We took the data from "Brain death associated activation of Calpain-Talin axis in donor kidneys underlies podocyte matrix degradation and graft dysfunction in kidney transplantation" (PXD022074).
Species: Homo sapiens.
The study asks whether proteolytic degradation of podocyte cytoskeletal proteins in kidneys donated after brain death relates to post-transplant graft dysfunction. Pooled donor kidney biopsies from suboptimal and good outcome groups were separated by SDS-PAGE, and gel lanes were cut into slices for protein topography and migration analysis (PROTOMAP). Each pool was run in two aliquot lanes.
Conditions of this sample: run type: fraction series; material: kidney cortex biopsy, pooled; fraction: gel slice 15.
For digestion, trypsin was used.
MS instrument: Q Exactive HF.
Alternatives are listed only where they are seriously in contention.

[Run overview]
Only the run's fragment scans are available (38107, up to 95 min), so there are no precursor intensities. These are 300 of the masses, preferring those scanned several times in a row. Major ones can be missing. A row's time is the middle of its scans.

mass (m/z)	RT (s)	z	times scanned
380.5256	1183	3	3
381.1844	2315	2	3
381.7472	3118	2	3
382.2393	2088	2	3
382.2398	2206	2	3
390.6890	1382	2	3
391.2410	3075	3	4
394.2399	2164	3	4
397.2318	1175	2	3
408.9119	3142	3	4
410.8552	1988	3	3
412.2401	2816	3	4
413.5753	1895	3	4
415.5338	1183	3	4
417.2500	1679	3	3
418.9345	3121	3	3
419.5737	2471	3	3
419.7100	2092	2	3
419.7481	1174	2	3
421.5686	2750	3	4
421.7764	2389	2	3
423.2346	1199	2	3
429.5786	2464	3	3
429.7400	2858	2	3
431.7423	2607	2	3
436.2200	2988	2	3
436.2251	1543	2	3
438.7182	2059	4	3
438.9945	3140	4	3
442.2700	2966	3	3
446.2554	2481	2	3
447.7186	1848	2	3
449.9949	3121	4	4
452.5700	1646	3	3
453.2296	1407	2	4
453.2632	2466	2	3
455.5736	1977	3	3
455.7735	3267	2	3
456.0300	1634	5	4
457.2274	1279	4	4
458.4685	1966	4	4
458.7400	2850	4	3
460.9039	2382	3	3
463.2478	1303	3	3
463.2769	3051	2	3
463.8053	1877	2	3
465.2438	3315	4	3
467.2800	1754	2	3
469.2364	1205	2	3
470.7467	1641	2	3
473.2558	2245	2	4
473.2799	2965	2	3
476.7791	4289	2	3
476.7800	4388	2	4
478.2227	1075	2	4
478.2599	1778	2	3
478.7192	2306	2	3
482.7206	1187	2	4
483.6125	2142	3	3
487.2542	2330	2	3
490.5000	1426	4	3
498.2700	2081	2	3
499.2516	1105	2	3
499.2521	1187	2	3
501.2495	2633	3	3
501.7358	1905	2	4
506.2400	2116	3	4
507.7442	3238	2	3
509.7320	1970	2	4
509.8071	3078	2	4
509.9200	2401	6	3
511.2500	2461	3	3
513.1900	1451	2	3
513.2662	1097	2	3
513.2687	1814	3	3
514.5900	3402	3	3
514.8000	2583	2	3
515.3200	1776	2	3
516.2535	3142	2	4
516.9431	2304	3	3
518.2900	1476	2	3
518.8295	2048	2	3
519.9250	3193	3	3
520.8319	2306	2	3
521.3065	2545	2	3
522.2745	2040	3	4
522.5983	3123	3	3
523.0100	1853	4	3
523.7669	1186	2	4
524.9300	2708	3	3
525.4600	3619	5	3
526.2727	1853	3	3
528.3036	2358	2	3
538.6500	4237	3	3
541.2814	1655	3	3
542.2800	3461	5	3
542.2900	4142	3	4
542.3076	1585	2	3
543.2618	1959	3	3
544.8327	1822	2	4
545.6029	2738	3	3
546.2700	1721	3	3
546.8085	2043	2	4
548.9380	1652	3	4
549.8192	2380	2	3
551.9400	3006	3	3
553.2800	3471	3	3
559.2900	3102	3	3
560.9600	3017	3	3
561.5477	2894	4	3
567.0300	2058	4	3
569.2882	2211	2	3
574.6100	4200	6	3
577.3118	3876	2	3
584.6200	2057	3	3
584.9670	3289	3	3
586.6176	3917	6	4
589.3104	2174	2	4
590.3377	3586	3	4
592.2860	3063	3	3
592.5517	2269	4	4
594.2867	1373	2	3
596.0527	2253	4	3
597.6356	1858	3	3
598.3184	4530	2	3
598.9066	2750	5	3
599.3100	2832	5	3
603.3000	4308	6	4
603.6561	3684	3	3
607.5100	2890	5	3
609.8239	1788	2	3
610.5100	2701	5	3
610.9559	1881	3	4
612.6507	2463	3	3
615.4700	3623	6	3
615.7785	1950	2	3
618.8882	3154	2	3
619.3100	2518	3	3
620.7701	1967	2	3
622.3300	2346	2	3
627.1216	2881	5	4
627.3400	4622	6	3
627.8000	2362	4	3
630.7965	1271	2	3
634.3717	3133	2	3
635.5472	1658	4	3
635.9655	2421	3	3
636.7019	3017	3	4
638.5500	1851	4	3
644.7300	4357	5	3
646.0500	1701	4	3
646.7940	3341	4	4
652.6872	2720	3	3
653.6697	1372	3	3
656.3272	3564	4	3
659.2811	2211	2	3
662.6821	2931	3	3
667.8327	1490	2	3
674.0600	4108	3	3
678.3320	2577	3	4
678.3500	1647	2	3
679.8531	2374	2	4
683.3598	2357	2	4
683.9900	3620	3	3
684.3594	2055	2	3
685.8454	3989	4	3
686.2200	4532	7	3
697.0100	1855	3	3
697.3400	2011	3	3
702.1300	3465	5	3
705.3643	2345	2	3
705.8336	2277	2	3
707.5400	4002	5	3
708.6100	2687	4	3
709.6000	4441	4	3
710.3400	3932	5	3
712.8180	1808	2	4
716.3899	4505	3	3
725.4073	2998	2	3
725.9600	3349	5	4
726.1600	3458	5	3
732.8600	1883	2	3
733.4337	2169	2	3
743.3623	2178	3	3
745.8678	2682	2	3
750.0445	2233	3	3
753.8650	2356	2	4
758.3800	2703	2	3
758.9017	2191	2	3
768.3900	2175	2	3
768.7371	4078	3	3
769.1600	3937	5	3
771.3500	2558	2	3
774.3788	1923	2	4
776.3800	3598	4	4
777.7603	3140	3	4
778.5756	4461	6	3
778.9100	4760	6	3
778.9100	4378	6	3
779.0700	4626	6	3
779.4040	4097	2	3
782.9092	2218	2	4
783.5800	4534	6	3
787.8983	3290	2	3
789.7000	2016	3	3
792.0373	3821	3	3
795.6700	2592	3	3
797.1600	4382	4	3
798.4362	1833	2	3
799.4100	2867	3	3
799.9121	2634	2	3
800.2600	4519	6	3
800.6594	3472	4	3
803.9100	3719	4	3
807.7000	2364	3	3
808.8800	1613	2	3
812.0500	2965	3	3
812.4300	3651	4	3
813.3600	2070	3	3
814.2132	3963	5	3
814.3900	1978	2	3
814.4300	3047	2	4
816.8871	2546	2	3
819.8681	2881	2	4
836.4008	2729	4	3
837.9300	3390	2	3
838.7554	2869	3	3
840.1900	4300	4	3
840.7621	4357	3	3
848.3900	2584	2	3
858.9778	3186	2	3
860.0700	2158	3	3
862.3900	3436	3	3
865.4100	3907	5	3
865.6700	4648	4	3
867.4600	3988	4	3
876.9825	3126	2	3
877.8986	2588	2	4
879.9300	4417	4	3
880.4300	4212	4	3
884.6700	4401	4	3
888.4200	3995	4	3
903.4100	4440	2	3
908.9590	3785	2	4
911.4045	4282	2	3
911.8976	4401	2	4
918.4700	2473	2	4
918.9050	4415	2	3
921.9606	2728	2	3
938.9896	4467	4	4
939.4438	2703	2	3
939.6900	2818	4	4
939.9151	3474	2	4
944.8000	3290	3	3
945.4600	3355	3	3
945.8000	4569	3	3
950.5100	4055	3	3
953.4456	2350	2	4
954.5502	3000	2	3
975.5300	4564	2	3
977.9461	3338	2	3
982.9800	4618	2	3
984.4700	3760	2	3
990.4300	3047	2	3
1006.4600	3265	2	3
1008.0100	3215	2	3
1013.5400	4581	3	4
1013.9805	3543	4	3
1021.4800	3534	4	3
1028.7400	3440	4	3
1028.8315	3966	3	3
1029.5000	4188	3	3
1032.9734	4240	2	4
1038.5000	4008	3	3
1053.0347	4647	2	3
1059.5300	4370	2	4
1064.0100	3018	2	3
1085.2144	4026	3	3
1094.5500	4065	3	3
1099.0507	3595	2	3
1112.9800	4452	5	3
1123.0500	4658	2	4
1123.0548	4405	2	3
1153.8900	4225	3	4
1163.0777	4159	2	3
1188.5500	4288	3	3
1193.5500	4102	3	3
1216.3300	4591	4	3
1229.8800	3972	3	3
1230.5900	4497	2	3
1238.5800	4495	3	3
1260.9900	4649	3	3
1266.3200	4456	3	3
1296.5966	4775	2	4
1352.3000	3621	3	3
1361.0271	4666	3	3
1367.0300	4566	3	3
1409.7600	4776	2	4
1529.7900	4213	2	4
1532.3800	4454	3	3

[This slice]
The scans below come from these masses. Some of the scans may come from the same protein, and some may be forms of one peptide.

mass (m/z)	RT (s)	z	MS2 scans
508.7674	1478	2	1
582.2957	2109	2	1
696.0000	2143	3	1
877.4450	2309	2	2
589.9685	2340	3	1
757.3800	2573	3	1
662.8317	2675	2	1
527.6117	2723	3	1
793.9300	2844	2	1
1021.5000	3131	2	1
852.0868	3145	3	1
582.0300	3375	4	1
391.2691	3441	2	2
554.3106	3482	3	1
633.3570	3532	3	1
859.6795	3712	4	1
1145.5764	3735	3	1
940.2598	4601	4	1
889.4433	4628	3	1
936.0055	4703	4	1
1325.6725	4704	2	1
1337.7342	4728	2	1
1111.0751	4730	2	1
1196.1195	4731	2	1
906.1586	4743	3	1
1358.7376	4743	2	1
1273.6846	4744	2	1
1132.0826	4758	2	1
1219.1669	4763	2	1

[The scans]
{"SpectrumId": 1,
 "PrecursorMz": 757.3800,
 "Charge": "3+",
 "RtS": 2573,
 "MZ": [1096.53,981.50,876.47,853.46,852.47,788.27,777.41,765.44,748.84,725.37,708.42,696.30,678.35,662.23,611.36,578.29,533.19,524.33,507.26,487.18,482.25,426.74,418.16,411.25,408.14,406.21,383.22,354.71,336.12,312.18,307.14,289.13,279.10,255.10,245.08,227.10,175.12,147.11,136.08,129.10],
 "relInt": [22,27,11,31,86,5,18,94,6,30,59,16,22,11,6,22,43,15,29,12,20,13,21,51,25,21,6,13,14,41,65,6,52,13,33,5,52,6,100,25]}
Annotation: 136.08 Imm-Y; 307.14 y2; 725.37 y6; 507.26 y4; 129.10 y1-H2O; 678.35 b6; 578.29 y5; 406.21 y3; 777.41 b7; 336.12 internal DGY; 876.47 b8; 147.11 y1; 289.13 y2-H2O
Ranking:
1. TKDGYIVVGAGNNQQFATVC(+57.02)K (good, 90%)
Source protein: Succinyl-CoA:glutarate CoA-transferase (SUGCT, Q9HAC7)

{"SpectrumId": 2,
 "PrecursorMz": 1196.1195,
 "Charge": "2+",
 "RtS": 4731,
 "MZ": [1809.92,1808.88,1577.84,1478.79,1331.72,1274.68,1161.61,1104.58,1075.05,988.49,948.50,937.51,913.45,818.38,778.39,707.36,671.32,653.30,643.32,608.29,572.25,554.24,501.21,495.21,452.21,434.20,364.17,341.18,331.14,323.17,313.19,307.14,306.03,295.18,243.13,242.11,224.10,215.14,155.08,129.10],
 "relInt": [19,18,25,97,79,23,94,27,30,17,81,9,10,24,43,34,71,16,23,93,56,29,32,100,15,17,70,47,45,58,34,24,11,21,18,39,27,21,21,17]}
Annotation: 495.21 y4; 1478.79 y15; 1161.61 y12; 608.29 y5; 948.50 y9; 1331.72 y14; 364.17 y3; 572.25 internal PGSVC(+57.02)A; 341.18 internal PGSV; 331.14 internal VC(+57.02)A; 778.39 y7; 242.11 internal PGS; 707.36 y6; 501.21 internal PGSVC(+57.02); 1075.05 y22^2+; 224.10 internal PGS-H2O; 1104.58 y11; 1577.84 y16; 307.14 y2; 155.08 internal PG; 215.14 a2; 243.13 b2; 129.10 y1-H2O; 913.45 b9
Ranking:
1. LEPGSVC(+57.02)AVFGLGGVGLAVIMGC(+57.02)K (firm, 99%)
Source protein: Alcohol dehydrogenase class-3 (ADH5, P11766)

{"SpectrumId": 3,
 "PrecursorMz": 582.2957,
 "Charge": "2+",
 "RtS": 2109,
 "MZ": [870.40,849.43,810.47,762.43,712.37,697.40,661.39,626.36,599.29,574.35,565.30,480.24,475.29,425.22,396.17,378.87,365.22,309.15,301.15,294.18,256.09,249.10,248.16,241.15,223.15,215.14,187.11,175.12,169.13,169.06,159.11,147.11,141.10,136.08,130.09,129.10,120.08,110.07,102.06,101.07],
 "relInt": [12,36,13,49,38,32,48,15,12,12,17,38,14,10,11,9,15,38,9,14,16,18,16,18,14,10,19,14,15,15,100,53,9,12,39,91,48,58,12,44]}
Annotation: 159.11 a2; 129.10 y1-H2O; 110.07 Imm-H; 147.11 y1; 120.08 Imm-F; 101.07 Imm-Q; 130.09 y1-NH3; 712.37 y6; 480.24 y8-H2O^2+; 849.43 y7; 187.11 b2; 565.30 y5; 365.22 y3; 294.18 y2; 102.06 Imm-E; 599.29 b5; 870.40 b8; 425.22 y7^2+
Ranking:
1. SVQHFAEAFK (firm, 99%)
Source protein: WW domain-containing oxidoreductase (WWOX, Q9NZC7)

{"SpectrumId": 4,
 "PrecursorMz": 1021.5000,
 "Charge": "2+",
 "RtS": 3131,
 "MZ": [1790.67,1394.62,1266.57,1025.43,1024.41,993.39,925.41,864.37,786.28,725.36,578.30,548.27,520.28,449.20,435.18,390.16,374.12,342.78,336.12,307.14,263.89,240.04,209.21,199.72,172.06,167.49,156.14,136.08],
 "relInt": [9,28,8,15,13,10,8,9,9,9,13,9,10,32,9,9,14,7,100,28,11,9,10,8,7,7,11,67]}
Annotation: 336.12 b3; 136.08 Imm-Y; 449.20 b4; 307.14 y2; 578.30 y5; 520.28 a5; 548.27 b5; 725.36 y6; 1266.57 y11
Ranking:
1. DGYIVVGAGNNQQFATVC(+57.02)K with an M+1 precursor (good, 90%)
Source protein: Succinyl-CoA:glutarate CoA-transferase (SUGCT, Q9HAC7)

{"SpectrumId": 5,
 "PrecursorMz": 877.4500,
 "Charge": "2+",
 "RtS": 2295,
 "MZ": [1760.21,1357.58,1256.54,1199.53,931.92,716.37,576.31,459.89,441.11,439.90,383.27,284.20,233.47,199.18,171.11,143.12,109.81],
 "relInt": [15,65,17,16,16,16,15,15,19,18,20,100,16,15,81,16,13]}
Annotation: 284.20 b3; 171.11 b2; 1357.58 y13; 1256.54 y12; 1199.53 y11; 143.12 a2
Ranking:
1. AVLITGC(+57.02)DSGFGKETAK (good, 90%)
Source protein: 11-beta-hydroxysteroid dehydrogenase type 2 (HSD11B2, P80365)

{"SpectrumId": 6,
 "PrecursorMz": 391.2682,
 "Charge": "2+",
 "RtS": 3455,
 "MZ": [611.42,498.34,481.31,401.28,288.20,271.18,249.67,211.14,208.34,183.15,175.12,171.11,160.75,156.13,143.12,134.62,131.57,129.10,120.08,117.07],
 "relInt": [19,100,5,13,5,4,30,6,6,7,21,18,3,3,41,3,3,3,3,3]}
Annotation: 498.34 y4; 143.12 a2; 249.67 y4^2+; 175.12 y1; 611.42 y5; 171.11 b2; 401.28 y3; 183.15 internal LP-CO; 211.14 internal LP; 288.20 y2; 481.31 y4-NH3; 271.18 y2-NH3
Ranking:
1. GLLPLLR (firm, 99%)
Source protein: 11-beta-hydroxysteroid dehydrogenase type 2 (HSD11B2, P80365) (or a close relative)

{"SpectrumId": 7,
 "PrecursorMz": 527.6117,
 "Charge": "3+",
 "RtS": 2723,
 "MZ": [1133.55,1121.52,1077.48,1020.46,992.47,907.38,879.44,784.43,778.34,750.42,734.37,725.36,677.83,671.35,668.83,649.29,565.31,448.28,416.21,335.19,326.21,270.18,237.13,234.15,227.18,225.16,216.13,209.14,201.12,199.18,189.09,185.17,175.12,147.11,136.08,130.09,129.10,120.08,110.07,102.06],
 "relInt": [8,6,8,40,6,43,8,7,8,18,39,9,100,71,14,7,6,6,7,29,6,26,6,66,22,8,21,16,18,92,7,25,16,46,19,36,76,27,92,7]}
Annotation: 677.83 y11^2+; 199.18 a2; 129.10 y1-H2O; 234.15 y2; 147.11 y1; 734.37 y12^2+; 130.09 y1-NH3; 335.19 y3; 120.08 Imm-F; 227.18 b2; 216.13 y2-H2O; 201.12 internal LS; 668.83 y11-H2O^2+; 725.36 y12-H2O^2+; 1133.55 b9; 102.06 Imm-E; 189.09 internal TS; 448.28 y4
Ranking:
1. ILSERFEEELTSK (firm, 99%)
Source protein: Succinyl-CoA:glutarate CoA-transferase (SUGCT, Q9HAC7)

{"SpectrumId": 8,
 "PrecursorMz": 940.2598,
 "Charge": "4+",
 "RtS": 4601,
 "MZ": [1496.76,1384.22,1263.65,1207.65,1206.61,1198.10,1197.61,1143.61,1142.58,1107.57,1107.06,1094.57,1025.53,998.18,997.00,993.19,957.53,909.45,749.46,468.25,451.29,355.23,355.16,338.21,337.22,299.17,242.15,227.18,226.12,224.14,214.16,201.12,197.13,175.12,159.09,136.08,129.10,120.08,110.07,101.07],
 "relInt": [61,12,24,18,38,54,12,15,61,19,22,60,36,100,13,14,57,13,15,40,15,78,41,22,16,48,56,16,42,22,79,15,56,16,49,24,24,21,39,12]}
Annotation: 998.18 y25^3+; 214.16 a2; 355.23 b3; 1142.58 y19^2+; 1496.76 y25^2+; 1094.57 y9; 957.53 y8; 242.15 b2; 1198.10 y20-NH3^2+; 299.17 internal LAN; 226.12 internal PQ; 355.16 internal PQE; 468.25 internal LPQE; 110.07 Imm-H; 1206.61 y20^2+; 1025.53 y17^2+; 136.08 Imm-Y; 338.21 b3-NH3; 224.14 b2-H2O; 1107.06 y18^2+; 120.08 Imm-F; 1207.65 y10; 337.22 b3-H2O; 175.12 y1; 227.18 internal LL; 749.46 b7-NH3; 201.12 internal SL; 451.29 b4-NH3; 997.00 y16^2+; 1384.22 y23^2+; 101.07 a1; 1197.61 y20-H2O^2+
Ranking:
1. QLLLANLPQELLQAYGKDYIEHLHGQFLHSLR (good, 90%)
Source protein: 11-beta-hydroxysteroid dehydrogenase type 2 (HSD11B2, P80365)

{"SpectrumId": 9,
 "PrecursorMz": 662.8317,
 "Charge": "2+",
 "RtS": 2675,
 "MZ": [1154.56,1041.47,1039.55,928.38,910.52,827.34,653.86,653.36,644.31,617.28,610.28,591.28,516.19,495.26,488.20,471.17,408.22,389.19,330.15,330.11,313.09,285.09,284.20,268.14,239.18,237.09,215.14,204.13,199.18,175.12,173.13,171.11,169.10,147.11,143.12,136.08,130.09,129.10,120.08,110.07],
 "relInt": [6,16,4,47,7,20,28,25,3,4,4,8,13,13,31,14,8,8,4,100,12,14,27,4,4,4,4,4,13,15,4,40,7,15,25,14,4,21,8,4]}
Annotation: 928.38 y9; 171.11 b2; 284.20 b3; 143.12 a2; 129.10 y1-H2O; 827.34 y8; 1041.47 y10; 147.11 y1; 495.26 y5; 408.22 y4; 120.08 Imm-F; 1154.56 y11; 130.09 y1-NH3; 610.28 y6; 204.13 y2
Ranking:
1. AVLITGC(+57.02)DSGFGK (firm, 99%)
Source protein: 11-beta-hydroxysteroid dehydrogenase type 2 (HSD11B2, P80365)

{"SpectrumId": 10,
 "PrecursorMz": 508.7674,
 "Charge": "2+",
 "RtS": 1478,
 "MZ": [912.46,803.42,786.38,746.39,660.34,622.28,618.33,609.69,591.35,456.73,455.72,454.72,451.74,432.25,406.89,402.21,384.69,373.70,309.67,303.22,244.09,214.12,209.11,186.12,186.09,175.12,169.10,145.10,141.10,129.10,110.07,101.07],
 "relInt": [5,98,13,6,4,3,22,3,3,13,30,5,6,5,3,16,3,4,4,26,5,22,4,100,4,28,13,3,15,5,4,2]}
Annotation: 186.12 a2; 803.42 y6; 175.12 y1; 303.22 y2; 618.33 y4; 214.12 b2; 402.21 y6^2+; 786.38 y6-NH3; 451.74 y7^2+; 746.39 y5; 432.25 y3; 309.67 y4^2+; 186.09 internal GQ; 373.70 y5^2+; 101.07 Imm-Q
Ranking:
1. NVGQWEKR (firm, 99%)
Source protein: 11-beta-hydroxysteroid dehydrogenase type 2 (HSD11B2, P80365)

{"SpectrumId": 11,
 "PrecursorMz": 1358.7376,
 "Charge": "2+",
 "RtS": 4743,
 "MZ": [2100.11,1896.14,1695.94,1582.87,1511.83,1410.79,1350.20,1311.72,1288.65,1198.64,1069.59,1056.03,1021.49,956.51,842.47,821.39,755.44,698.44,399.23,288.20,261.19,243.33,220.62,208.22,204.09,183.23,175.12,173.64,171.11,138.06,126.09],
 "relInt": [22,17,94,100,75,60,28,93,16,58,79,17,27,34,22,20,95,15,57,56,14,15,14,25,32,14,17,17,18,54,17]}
Annotation: 1582.87 y15; 755.44 y7; 1695.94 y16; 1311.72 y12; 1069.59 y10; 1511.83 y14; 1410.79 y13; 1198.64 y11; 399.23 b3; 288.20 y2; 956.51 y9; 1350.20 p-NH3^2+; 1021.49 b9; 842.47 y8; 821.39 b7; 171.11 b1; 175.12 y1; 1288.65 b12-H2O
Ranking:
1. (+42.01)-KLDSMGFTVLATVLELNSPGAIELR (good, 90%)
Source protein: 11-beta-hydroxysteroid dehydrogenase type 2 (HSD11B2, P80365)

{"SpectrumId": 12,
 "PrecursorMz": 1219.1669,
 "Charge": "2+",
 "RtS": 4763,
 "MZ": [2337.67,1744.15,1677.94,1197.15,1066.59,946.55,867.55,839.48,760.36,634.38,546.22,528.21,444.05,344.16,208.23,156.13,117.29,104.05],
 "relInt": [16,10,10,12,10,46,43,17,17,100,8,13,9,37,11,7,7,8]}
Annotation: 634.38 y12^2+; 946.55 y18^2+; 867.55 y8; 344.16 b3; 839.48 y16^2+; 760.36 b7; 528.21 b5-H2O; 1066.59 y10-NH3; 1677.94 y16; 546.22 b5; 104.05 Imm-M
Ranking:
1. (+27.99)-LAMSDLTPVVDAITDALLAARPR (tentative, 40%)
Source protein: 11-beta-hydroxysteroid dehydrogenase type 2 (HSD11B2, P80365), if the peptide is right

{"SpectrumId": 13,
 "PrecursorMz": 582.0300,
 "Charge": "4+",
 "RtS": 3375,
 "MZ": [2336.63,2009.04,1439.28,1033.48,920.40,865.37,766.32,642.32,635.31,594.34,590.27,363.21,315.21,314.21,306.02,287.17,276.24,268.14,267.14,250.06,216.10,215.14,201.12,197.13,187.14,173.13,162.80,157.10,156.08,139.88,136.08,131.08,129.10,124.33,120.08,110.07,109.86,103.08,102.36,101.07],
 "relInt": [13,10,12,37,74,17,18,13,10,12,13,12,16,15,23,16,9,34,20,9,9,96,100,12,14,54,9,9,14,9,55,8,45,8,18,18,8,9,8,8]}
Annotation: 920.40 b8; 136.08 Imm-Y; 1033.48 b9; 766.32 y6; 110.07 Imm-H; 865.37 y7; 314.21 internal LLS; 156.08 y1; 590.27 y11^2+; 216.10 internal SAG; 101.07 Imm-Q
Ranking:
1. YDDRAIGELLSAGVVDQHETH (good, 90%)
Source protein: Succinyl-CoA:glutarate CoA-transferase (SUGCT, Q9HAC7)

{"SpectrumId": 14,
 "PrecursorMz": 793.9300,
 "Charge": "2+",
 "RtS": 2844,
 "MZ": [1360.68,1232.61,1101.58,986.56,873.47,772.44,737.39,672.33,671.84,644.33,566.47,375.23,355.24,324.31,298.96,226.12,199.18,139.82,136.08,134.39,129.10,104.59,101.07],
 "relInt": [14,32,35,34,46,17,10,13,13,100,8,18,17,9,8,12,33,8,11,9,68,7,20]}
Annotation: 644.33 y6; 873.47 y8; 1101.58 y10; 986.56 y9; 199.18 a2; 1232.61 y11; 101.07 Imm-Q; 375.23 y3; 355.24 b3; 772.44 y7; 1360.68 y12; 671.84 y12-H2O^2+; 672.33 y12-NH3^2+; 737.39 y13^2+
Ranking:
1. LLQMDLTKPGDISR (firm, 99%)
Source protein: 11-beta-hydroxysteroid dehydrogenase type 2 (HSD11B2, P80365)

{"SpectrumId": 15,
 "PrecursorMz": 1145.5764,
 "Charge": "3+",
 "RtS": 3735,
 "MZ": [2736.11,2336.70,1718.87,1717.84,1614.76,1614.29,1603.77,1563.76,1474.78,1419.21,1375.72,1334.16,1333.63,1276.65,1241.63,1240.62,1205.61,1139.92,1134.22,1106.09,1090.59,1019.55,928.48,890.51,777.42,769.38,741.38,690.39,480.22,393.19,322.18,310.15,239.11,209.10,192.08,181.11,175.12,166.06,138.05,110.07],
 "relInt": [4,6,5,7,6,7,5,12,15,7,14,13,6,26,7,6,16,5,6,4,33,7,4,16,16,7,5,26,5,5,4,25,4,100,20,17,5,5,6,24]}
Annotation: 209.10 b2; 1090.59 y10; 1276.65 y12; 690.39 y6; 310.15 b3; 110.07 Imm-H; 181.11 a2; 777.42 y7; 890.51 y8; 1205.61 y11; 1474.78 y14; 1375.72 y13; 1563.76 b16-NH3; 1717.84 b17; 1019.55 y9; 769.38 b8; 1240.62 y24^2+; 480.22 b5-H2O; 741.38 a8; 175.12 y1; 393.19 b4-H2O; 239.11 internal HT; 322.18 y2
Ranking:
1. AHTTSTGLWGLVNNAGHNEVVADAELSPVATFR (firm, 99%)
Source protein: 11-beta-hydroxysteroid dehydrogenase type 2 (HSD11B2, P80365)

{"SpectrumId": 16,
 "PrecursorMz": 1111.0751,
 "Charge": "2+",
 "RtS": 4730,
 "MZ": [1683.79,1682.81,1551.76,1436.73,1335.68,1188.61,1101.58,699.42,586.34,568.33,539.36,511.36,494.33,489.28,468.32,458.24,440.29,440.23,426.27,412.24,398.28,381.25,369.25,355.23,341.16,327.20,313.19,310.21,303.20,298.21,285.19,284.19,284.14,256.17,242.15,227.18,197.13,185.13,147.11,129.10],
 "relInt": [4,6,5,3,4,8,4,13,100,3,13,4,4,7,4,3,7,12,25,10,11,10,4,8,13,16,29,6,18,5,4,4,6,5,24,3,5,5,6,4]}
Annotation: 586.34 y5; 313.19 b4; 426.27 b5; 242.15 b3; 303.20 y3; 539.36 b6; 699.42 y6; 341.16 internal PWG; 440.23 internal PWGV; 398.28 a5; 355.23 internal AVAL; 1188.61 y10; 489.28 y4; 147.11 y1; 284.14 internal PW; 1551.76 y13; 185.13 internal AL; 298.21 internal ALL; 511.36 a6; 285.19 y3-H2O; 1335.68 y11; 1101.58 y9; 284.19 internal VAL; 129.10 y1-H2O; 1436.73 y12; 227.18 internal LL
Ranking:
1. AAVALLMDTFSC(+57.02)ELLPWGVK (firm, 99%)
Source protein: 11-beta-hydroxysteroid dehydrogenase type 2 (HSD11B2, P80365)

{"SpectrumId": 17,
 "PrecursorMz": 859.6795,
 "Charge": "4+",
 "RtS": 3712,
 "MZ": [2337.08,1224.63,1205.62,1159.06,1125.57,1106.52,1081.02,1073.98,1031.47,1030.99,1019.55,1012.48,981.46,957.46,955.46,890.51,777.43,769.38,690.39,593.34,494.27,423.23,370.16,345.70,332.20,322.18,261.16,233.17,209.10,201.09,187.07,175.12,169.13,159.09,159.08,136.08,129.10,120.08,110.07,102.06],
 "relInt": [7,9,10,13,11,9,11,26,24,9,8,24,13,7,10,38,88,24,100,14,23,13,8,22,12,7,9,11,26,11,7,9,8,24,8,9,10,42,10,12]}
Annotation: 690.39 y6; 777.43 y7; 120.08 Imm-F; 890.51 y8; 209.10 b2; 769.38 b8; 1012.48 b10; 159.09 Imm-W; 494.27 y4; 345.70 y6^2+; 593.34 y5; 423.23 y3; 981.46 b19^2+; 102.06 Imm-E; 1125.57 b11; 201.09 internal AE; 955.46 b9; 110.07 Imm-H; 1205.62 y11; 175.12 y1; 1224.63 b12; 1030.99 b20^2+; 1106.52 y21^2+; 1019.55 y9; 159.08 internal TG; 322.18 y2; 187.07 internal N(+0.98)A
Ranking:
1. AHTTSTGLWGLVNN(+0.98)AGHNEVVADAELSPVATFR (speculative, 35%)
2. AHTTSTGLWGLVN(+0.98)NAGHNEVVADAELSPVATFR (speculative, 30%)
3. AHTTSTGLWGLVNNAGHN(+0.98)EVVADAELSPVATFR (speculative, 30%)
These differ only in where the modification sits.
Source protein: 11-beta-hydroxysteroid dehydrogenase type 2 (HSD11B2, P80365)

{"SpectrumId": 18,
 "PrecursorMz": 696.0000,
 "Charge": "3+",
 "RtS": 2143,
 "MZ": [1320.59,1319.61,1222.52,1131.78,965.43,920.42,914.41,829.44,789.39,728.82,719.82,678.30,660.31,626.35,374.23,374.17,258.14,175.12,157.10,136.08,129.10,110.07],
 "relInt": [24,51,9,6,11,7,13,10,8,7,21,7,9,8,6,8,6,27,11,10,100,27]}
Annotation: 129.10 a2; 1319.61 y11; 110.07 Imm-H; 175.12 y1; 719.82 y12-H2O^2+; 914.41 y16^2+; 157.10 b2; 136.08 Imm-Y; 1222.52 y10; 660.31 y11^2+; 789.39 y6; 626.35 y5; 920.42 y7; 728.82 y12^2+; 258.14 b3
Ranking:
1. GVTSNAVHPGNMMYSNIHR with an M+1 precursor (firm, 98%)
Source protein: WW domain-containing oxidoreductase (WWOX, Q9NZC7)

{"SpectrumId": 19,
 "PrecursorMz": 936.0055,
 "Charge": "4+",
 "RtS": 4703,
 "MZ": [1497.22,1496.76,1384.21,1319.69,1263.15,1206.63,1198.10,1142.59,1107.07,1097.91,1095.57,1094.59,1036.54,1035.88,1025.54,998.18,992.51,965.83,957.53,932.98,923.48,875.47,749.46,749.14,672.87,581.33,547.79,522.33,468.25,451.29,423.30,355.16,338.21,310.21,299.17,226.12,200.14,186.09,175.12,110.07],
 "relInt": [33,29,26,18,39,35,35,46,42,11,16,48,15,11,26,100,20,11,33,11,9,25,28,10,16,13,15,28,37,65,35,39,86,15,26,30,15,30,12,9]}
Relative to scan 8, this peptide measures about 17.02 Da lighter. Shared peaks include scan 8's y9, y17^2+, y18^2+, y19^2+, y20^2+, y23^2+, y25^2+ and y25^3+. Moved by the same mass: scan 8's b3 to 338.21.
Annotation: 998.18 y25^3+; 338.21 b3; 451.29 b4; 1094.59 y9; 1142.59 y19^2+; 1107.07 y18^2+; 355.16 internal PQE; 1263.15 y21^2+; 468.25 internal LPQE; 423.30 a4; 1198.10 y20-NH3^2+; 1206.63 y20^2+; 957.53 y8; 186.09 internal AN; 226.12 internal PQ; 1496.76 y25^2+; 522.33 b5; 749.46 b7; 1025.54 y17^2+; 1384.21 y23^2+; 299.17 internal LAN; 875.47 y14^2+; 1319.69 y22^2+; 672.87 y11^2+; 310.21 a3; 547.79 y9^2+; 581.33 internal PQELL; 175.12 y1; 932.98 y15^2+; 1035.88 y26^3+; 965.83 y24^3+; 110.07 Imm-H
Ranking:
1. (-17.03)-QLLLANLPQELLQAYGKDYIEHLHGQFLHSLR (firm, 99%)
Source protein: 11-beta-hydroxysteroid dehydrogenase type 2 (HSD11B2, P80365)

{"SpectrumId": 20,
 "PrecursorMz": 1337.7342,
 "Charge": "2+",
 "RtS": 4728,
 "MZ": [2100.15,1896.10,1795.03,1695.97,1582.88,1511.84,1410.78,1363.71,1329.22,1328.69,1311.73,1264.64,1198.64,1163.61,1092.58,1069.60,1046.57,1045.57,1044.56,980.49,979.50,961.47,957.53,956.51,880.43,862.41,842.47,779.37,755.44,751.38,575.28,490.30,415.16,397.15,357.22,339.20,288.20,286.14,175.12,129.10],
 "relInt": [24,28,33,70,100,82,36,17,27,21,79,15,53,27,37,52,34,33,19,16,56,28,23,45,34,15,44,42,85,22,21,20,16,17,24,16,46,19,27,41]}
Relative to scan 11, this peptide measures about 42.01 Da lighter. Recurring here: that scan's y9, y10, y11, y12, y13, y14, y15 and y16. Shifted by that mass: that scan's b3 to 357.22, b7 to 779.37, b9 to 979.50.
Annotation: 1582.88 y15; 755.44 y7; 1511.84 y14; 1311.73 y12; 1695.97 y16; 979.50 b9; 1198.64 y11; 1069.60 y10; 288.20 y2; 956.51 y9; 842.47 y8; 779.37 b7; 1092.58 b10; 1410.78 y13; 880.43 b8; 1795.03 y17; 1896.10 y18; 961.47 b9-H2O; 1163.61 b11; 175.12 y1; 1329.22 p-NH3^2+; 357.22 b3; 2100.15 y20; 575.28 b5; 1363.71 b13; 339.20 b3-H2O; 862.41 b8-H2O; 1264.64 b12
Ranking:
1. KLDSMGFTVLATVLELNSPGAIELR (firm, 99%)
Source protein: 11-beta-hydroxysteroid dehydrogenase type 2 (HSD11B2, P80365)

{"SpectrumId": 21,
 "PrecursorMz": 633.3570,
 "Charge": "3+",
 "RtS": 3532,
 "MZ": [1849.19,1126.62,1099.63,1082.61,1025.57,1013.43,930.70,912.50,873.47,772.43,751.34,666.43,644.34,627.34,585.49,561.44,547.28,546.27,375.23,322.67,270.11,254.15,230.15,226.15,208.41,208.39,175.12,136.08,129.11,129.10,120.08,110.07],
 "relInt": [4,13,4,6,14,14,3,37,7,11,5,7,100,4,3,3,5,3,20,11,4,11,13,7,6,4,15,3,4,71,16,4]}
Relative to scan 14, the neutral mass is about 311.20 Da heavier. Shared peaks include that scan's y3, y6, y7 and y8. Shifted by that mass: that scan's b3 to 666.43 (b5 here).
Annotation: 644.34 y6; 912.50 b7; 375.23 y3; 175.12 y1; 1025.57 b8; 1126.62 b9; 230.15 internal TK; 772.43 y7; 322.67 y6^2+; 226.15 internal KP; 666.43 b5; 873.47 y8; 547.28 y5; 270.11 internal PGD; 129.11 Imm-R
Ranking:
1. (+42.01)-LRLLQMDLTKPGDISR (fair, 75%)
Source protein: 11-beta-hydroxysteroid dehydrogenase type 2 (HSD11B2, P80365), if the peptide is right

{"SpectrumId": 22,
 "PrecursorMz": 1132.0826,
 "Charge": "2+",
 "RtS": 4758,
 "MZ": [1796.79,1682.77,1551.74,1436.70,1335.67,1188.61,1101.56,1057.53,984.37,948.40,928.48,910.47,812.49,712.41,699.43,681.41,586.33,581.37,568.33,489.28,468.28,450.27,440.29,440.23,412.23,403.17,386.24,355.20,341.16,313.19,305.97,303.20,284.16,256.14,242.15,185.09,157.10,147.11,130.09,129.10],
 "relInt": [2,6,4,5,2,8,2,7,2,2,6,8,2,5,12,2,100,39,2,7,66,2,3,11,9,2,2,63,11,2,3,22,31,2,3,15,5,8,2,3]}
Relative to scan 16, this peptide measures about 42.01 Da heavier. Shared peaks include scan 16's y3, y4, y5, y6, y9, y10, y11 and y13. Moved by the same mass: that scan's b3 to 284.16, b4 to 355.20, b5 to 468.28, b6 to 581.37.
Annotation: 586.33 y5; 468.28 b5; 355.20 b4; 581.37 b6; 284.16 b3; 303.20 y3; 185.09 b2; 699.43 y6; 440.23 internal PWGV; 341.16 internal PWG; 910.47 b9-H2O; 1188.61 y10; 147.11 y1; 489.28 y4; 1057.53 b10-H2O; 928.48 b9; 1682.77 y14; 1436.70 y12; 712.41 b7; 157.10 a2; 1551.74 y13; 440.29 a5; 129.10 y1-H2O; 242.15 internal AVA; 1335.67 y11; 130.09 y1-NH3; 812.49 y7; 450.27 b5-H2O; 403.17 internal C(+57.02)EL; 1101.56 y9
Ranking:
1. (+42.01)-AAVALLMDTFSC(+57.02)ELLPWGVK (good, 90%)
Source protein: 11-beta-hydroxysteroid dehydrogenase type 2 (HSD11B2, P80365)

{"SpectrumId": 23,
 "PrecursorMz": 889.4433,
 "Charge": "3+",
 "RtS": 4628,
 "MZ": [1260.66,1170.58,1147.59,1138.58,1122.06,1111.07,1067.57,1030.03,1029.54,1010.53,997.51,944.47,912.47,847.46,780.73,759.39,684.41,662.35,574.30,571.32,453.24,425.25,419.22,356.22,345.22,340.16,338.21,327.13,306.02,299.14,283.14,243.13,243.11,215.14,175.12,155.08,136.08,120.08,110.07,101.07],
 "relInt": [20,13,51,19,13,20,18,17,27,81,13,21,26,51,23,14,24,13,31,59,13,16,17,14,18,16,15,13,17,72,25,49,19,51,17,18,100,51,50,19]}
Annotation: 136.08 Imm-Y; 1010.53 y8; 299.14 a2; 571.32 y5; 847.46 y7; 120.08 Imm-F; 1147.59 y9; 110.07 Imm-H; 574.30 y9^2+; 1029.54 y17^2+; 912.47 y15-CH4SO^2+; 283.14 internal PGQ; 684.41 y6; 780.73 y20^3+; 944.47 y15^2+; 1260.66 y10; 243.11 internal GQG; 101.07 Imm-Q; 155.08 internal PG; 345.22 y3; 175.12 y1; 340.16 internal PGQG; 1170.58 y20^2+; 327.13 b2; 1122.06 y19^2+
Ranking:
1. YYPGQGLGLM(+15.99)YFIHYYLPEGLR (firm, 99%)
Source protein: 11-beta-hydroxysteroid dehydrogenase type 2 (HSD11B2, P80365)

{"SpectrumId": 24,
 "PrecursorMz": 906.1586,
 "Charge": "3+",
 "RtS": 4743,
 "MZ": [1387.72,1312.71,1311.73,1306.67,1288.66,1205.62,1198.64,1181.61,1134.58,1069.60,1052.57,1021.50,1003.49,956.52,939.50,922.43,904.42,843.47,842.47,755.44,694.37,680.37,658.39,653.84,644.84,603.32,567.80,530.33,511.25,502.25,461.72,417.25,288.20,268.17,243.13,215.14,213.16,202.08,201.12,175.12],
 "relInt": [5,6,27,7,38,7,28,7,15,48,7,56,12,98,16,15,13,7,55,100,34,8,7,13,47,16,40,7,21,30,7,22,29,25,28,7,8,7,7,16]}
Relative to scan 20, the neutral mass is about 42.00 Da heavier. The peaks in common include scan 20's y1, y2, y7, y8, y9, y10, y11 and y12. Moved by the same mass: scan 20's b8 to 922.43, b9 to 1021.50, b11 to 1205.62, b12 to 1306.67.
Annotation: 755.44 y7; 956.52 y9; 1021.50 b9; 842.47 y8; 1069.60 y10; 644.84 b12-H2O^2+; 567.80 b10^2+; 1288.66 b12-H2O; 694.37 b13-H2O^2+; 502.25 b9-H2O^2+; 288.20 y2; 1198.64 y11; 243.13 internal LE; 1311.73 y12; 417.25 y3; 511.25 b9^2+; 939.50 y9-NH3; 603.32 b11^2+; 175.12 y1; 922.43 b8; 653.84 b12^2+; 904.42 b8-H2O; 1003.49 b9-H2O; 213.16 internal VL; 1052.57 y10-NH3; 530.33 y4; 202.08 internal NS; 1181.61 y11-NH3; 461.72 b8^2+; 658.39 y6; 201.12 internal TV; 215.14 internal LE-CO; 1205.62 b11; 1306.67 b12; 1387.72 b13-H2O
Ranking:
1. (+26.02)-KLDSM(+15.99)GFTVLATVLELNSPGAIELR (good, 85%)
Source protein: 11-beta-hydroxysteroid dehydrogenase type 2 (HSD11B2, P80365)

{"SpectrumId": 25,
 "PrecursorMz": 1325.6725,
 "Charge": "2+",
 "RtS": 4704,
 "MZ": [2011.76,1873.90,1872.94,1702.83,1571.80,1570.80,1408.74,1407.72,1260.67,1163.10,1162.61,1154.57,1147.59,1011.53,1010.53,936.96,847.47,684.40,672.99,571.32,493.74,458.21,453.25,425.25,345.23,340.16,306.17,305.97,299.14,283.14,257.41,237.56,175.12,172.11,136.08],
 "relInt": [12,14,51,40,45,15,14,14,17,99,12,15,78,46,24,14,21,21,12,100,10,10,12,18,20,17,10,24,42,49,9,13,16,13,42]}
Compared with scan 23, this peptide measures about 15.98 Da lighter. Shared peaks include scan 23's y1, y3, y5, y6, y7, y8, y9 and y10. Moved by the same mass, divided by the ion's charge: scan 23's y20^2+ to 1162.61.
Annotation: 571.32 y5; 1147.59 y9; 283.14 internal PGQ; 136.08 Imm-Y; 299.14 a2; 1010.53 y8; 847.47 y7; 684.40 y6; 345.23 y3; 1260.67 y10; 340.16 internal PGQG; 175.12 y1; 1570.80 y12; 1408.74 y11 isotope; 1407.72 y11; 453.25 internal PGQGL; 1162.61 y20^2+
Ranking:
1. YYPGQGLGLMYFIHYYLPEGLR (good, 90%)
Source protein: 11-beta-hydroxysteroid dehydrogenase type 2 (HSD11B2, P80365)

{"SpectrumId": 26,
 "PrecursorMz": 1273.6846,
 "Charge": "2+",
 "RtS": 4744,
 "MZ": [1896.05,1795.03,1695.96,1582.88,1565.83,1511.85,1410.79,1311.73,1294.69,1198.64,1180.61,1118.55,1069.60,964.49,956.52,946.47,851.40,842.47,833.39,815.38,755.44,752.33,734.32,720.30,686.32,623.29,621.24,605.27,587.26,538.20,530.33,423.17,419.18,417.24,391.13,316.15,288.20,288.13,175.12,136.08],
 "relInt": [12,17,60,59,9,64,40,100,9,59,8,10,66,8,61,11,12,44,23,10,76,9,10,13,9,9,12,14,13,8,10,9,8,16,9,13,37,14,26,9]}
Compared with scan 20, the neutral mass is about 128.10 Da lighter. Recurring here: that scan's y10, y11, y12, y13, y14, y15, y16 and y17. Moved by the same mass: scan 20's b8 to 752.33 (b7 here), b9 to 851.40 (b8 here), b10 to 964.49 (b9 here).
Annotation: 1311.73 y12; 755.44 y7; 1069.60 y10; 1511.85 y14; 956.52 y9; 1695.96 y16; 1198.64 y11; 1582.88 y15; 842.47 y8; 1410.79 y13; 288.20 y2; 175.12 y1; 833.39 b8-H2O; 1795.03 y17; 417.24 y3; 316.15 b3; 851.40 b8; 946.47 b9-H2O; 1118.55 b11-H2O; 530.33 y4; 734.32 b7-H2O; 752.33 b7; 391.13 internal DSMG; 423.17 internal SMGF; 1294.69 y12-NH3; 964.49 b9
Ranking:
1. LDSMGFTVLATVLELNSPGAIELR (firm, 99%)
Source protein: 11-beta-hydroxysteroid dehydrogenase type 2 (HSD11B2, P80365)

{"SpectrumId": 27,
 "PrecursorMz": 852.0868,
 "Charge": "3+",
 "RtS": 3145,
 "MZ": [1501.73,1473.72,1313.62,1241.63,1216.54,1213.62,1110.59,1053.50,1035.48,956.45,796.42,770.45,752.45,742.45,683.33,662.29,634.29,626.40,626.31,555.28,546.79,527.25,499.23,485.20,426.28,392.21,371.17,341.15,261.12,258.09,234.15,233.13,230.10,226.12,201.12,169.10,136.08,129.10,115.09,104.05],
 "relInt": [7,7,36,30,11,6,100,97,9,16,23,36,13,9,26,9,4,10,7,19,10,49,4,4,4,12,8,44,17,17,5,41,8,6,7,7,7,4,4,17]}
Annotation: 1110.59 b12; 1053.50 y10; 527.25 y10^2+; 341.15 internal PAGD; 233.13 internal PY-CO; 770.45 b8; 1313.62 y12; 1241.63 b13; 796.42 y8; 555.28 y5; 258.09 internal PC(+57.02); 104.05 Imm-M; 261.12 internal PY; 956.45 y9; 392.21 y4; 546.79 b12-H2O^2+; 626.40 b6; 1035.48 y10-H2O; 662.29 internal PC(+57.02)LGAY; 230.10 internal PC(+57.02)-CO; 371.17 internal PC(+57.02)L; 626.31 y6; 136.08 Imm-Y; 169.10 internal PA; 201.12 internal VT; 226.12 internal PAG; 234.15 y2; 129.10 y1-H2O; 499.23 internal PC(+57.02)LGA; 426.28 b4
Ranking:
1. GRIVTVGSPAGDMPYPC(+57.02)LGAYGTSK (firm, 99%)
Source protein: 11-beta-hydroxysteroid dehydrogenase type 2 (HSD11B2, P80365)

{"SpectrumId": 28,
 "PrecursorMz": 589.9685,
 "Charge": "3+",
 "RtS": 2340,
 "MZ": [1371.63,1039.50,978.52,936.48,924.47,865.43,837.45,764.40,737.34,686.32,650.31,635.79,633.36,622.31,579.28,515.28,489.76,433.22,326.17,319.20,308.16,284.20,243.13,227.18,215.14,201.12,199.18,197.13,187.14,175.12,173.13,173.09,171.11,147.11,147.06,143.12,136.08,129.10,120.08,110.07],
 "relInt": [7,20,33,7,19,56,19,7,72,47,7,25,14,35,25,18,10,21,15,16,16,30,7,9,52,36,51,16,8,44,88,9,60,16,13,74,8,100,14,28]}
Compared with scan 9, this peptide measures about 443.23 Da heavier. Shared peaks include scan 9's b2, b3 and y1. Moved by the same mass: that scan's y9 to 1371.63 (y13 here).
Annotation: 129.10 y1-H2O; 143.12 a2; 171.11 b2; 686.32 y13^2+; 201.12 y2-NH3; 284.20 b3; 635.79 y12^2+; 1039.50 y10; 924.47 y9; 837.45 y8; 147.11 y1; 319.20 y3; 120.08 Imm-F; 633.36 y6; 1371.63 y13
Ranking:
1. AVLITGC(+71.04)DSGFGKETAK (fair, 75%)
Source protein: 11-beta-hydroxysteroid dehydrogenase type 2 (HSD11B2, P80365), if the peptide is right

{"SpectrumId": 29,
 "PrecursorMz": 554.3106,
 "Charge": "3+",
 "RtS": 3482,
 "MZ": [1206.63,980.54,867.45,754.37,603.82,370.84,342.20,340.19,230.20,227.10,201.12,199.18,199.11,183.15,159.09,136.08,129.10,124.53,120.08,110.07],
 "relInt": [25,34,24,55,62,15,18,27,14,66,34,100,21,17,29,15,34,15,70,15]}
Annotation: 199.18 a2; 227.10 internal PE; 603.82 y10^2+; 754.37 y6; 129.10 y1-H2O; 980.54 y8; 340.19 internal LPE; 1206.63 y10; 867.45 y7; 199.11 internal PE-CO; 342.20 b3; 136.08 Imm-Y
Ranking:
1. ILDLPELIDNSKYK (good, 90%)
Source protein: Succinyl-CoA:glutarate CoA-transferase (SUGCT, Q9HAC7)

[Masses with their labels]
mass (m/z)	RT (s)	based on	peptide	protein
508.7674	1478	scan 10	NVGQWEKR	HSD11B2
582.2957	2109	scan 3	SVQHFAEAFK	WWOX
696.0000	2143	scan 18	GVTSNAVHPGNMMYSNIHR with an M+1 precursor	WWOX
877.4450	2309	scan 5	AVLITGC(+57.02)DSGFGKETAK	HSD11B2
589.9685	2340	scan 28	AVLITGC(+71.04)DSGFGKETAK (uncertain)	HSD11B2, if the peptide is right
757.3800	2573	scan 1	TKDGYIVVGAGNNQQFATVC(+57.02)K	SUGCT
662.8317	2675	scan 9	AVLITGC(+57.02)DSGFGK	HSD11B2
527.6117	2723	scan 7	ILSERFEEELTSK	SUGCT
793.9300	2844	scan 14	LLQMDLTKPGDISR	HSD11B2
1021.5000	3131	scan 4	DGYIVVGAGNNQQFATVC(+57.02)K with an M+1 precursor	SUGCT
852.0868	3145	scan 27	GRIVTVGSPAGDMPYPC(+57.02)LGAYGTSK	HSD11B2
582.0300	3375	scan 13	YDDRAIGELLSAGVVDQHETH	SUGCT
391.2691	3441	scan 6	GLLPLLR	HSD11B2 (or a close relative)
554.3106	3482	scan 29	ILDLPELIDNSKYK	SUGCT
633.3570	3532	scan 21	(+42.01)-LRLLQMDLTKPGDISR (uncertain)	HSD11B2, if the peptide is right
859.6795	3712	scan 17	AHTTSTGLWGLVNN(+0.98)AGHNEVVADAELSPVATFR (site uncertain)	HSD11B2
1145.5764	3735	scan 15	AHTTSTGLWGLVNNAGHNEVVADAELSPVATFR	HSD11B2
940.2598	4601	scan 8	QLLLANLPQELLQAYGKDYIEHLHGQFLHSLR	HSD11B2
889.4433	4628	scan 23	YYPGQGLGLM(+15.99)YFIHYYLPEGLR	HSD11B2
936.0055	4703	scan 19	(-17.03)-QLLLANLPQELLQAYGKDYIEHLHGQFLHSLR	HSD11B2
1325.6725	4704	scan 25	YYPGQGLGLMYFIHYYLPEGLR	HSD11B2
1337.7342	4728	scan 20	KLDSMGFTVLATVLELNSPGAIELR	HSD11B2
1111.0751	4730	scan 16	AAVALLMDTFSC(+57.02)ELLPWGVK	HSD11B2
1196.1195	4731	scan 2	LEPGSVC(+57.02)AVFGLGGVGLAVIMGC(+57.02)K	ADH5
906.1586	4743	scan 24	(+26.02)-KLDSM(+15.99)GFTVLATVLELNSPGAIELR	HSD11B2
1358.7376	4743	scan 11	(+42.01)-KLDSMGFTVLATVLELNSPGAIELR	HSD11B2
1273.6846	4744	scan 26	LDSMGFTVLATVLELNSPGAIELR	HSD11B2
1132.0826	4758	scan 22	(+42.01)-AAVALLMDTFSC(+57.02)ELLPWGVK	HSD11B2
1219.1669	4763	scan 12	(+27.99)-LAMSDLTPVVDAITDALLAARPR (only a guess)	HSD11B2, if the peptide is right

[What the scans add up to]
- Scans 1, 4, 7, 13 and 29: 5 peptides of Succinyl-CoA:glutarate CoA-transferase (SUGCT, Q9HAC7). These scans cover residues 276-310, 325-337 and 418-438 of its 438 residues.
- Scans 3 and 18: 2 peptides of WW domain-containing oxidoreductase (WWOX, Q9NZC7). These scans cover residues 189-198 and 315-333 of its 414 residues.
- Scans 5, 6, 8, 9, 10, 11, 14, 15, 16, 17, 19, 20, 22, 23, 24, 25, 26 and 27: 12 peptides of 11-beta-hydroxysteroid dehydrogenase type 2 (HSD11B2, P80365). These scans cover residues 84-125, 134-147, 154-186, 202-208, 212-256, 272-279, 281-312 and 338-359 of its 405 residues. 1 of the peptides could also come from a close relative. Scans 12, 21 and 28 may belong here too.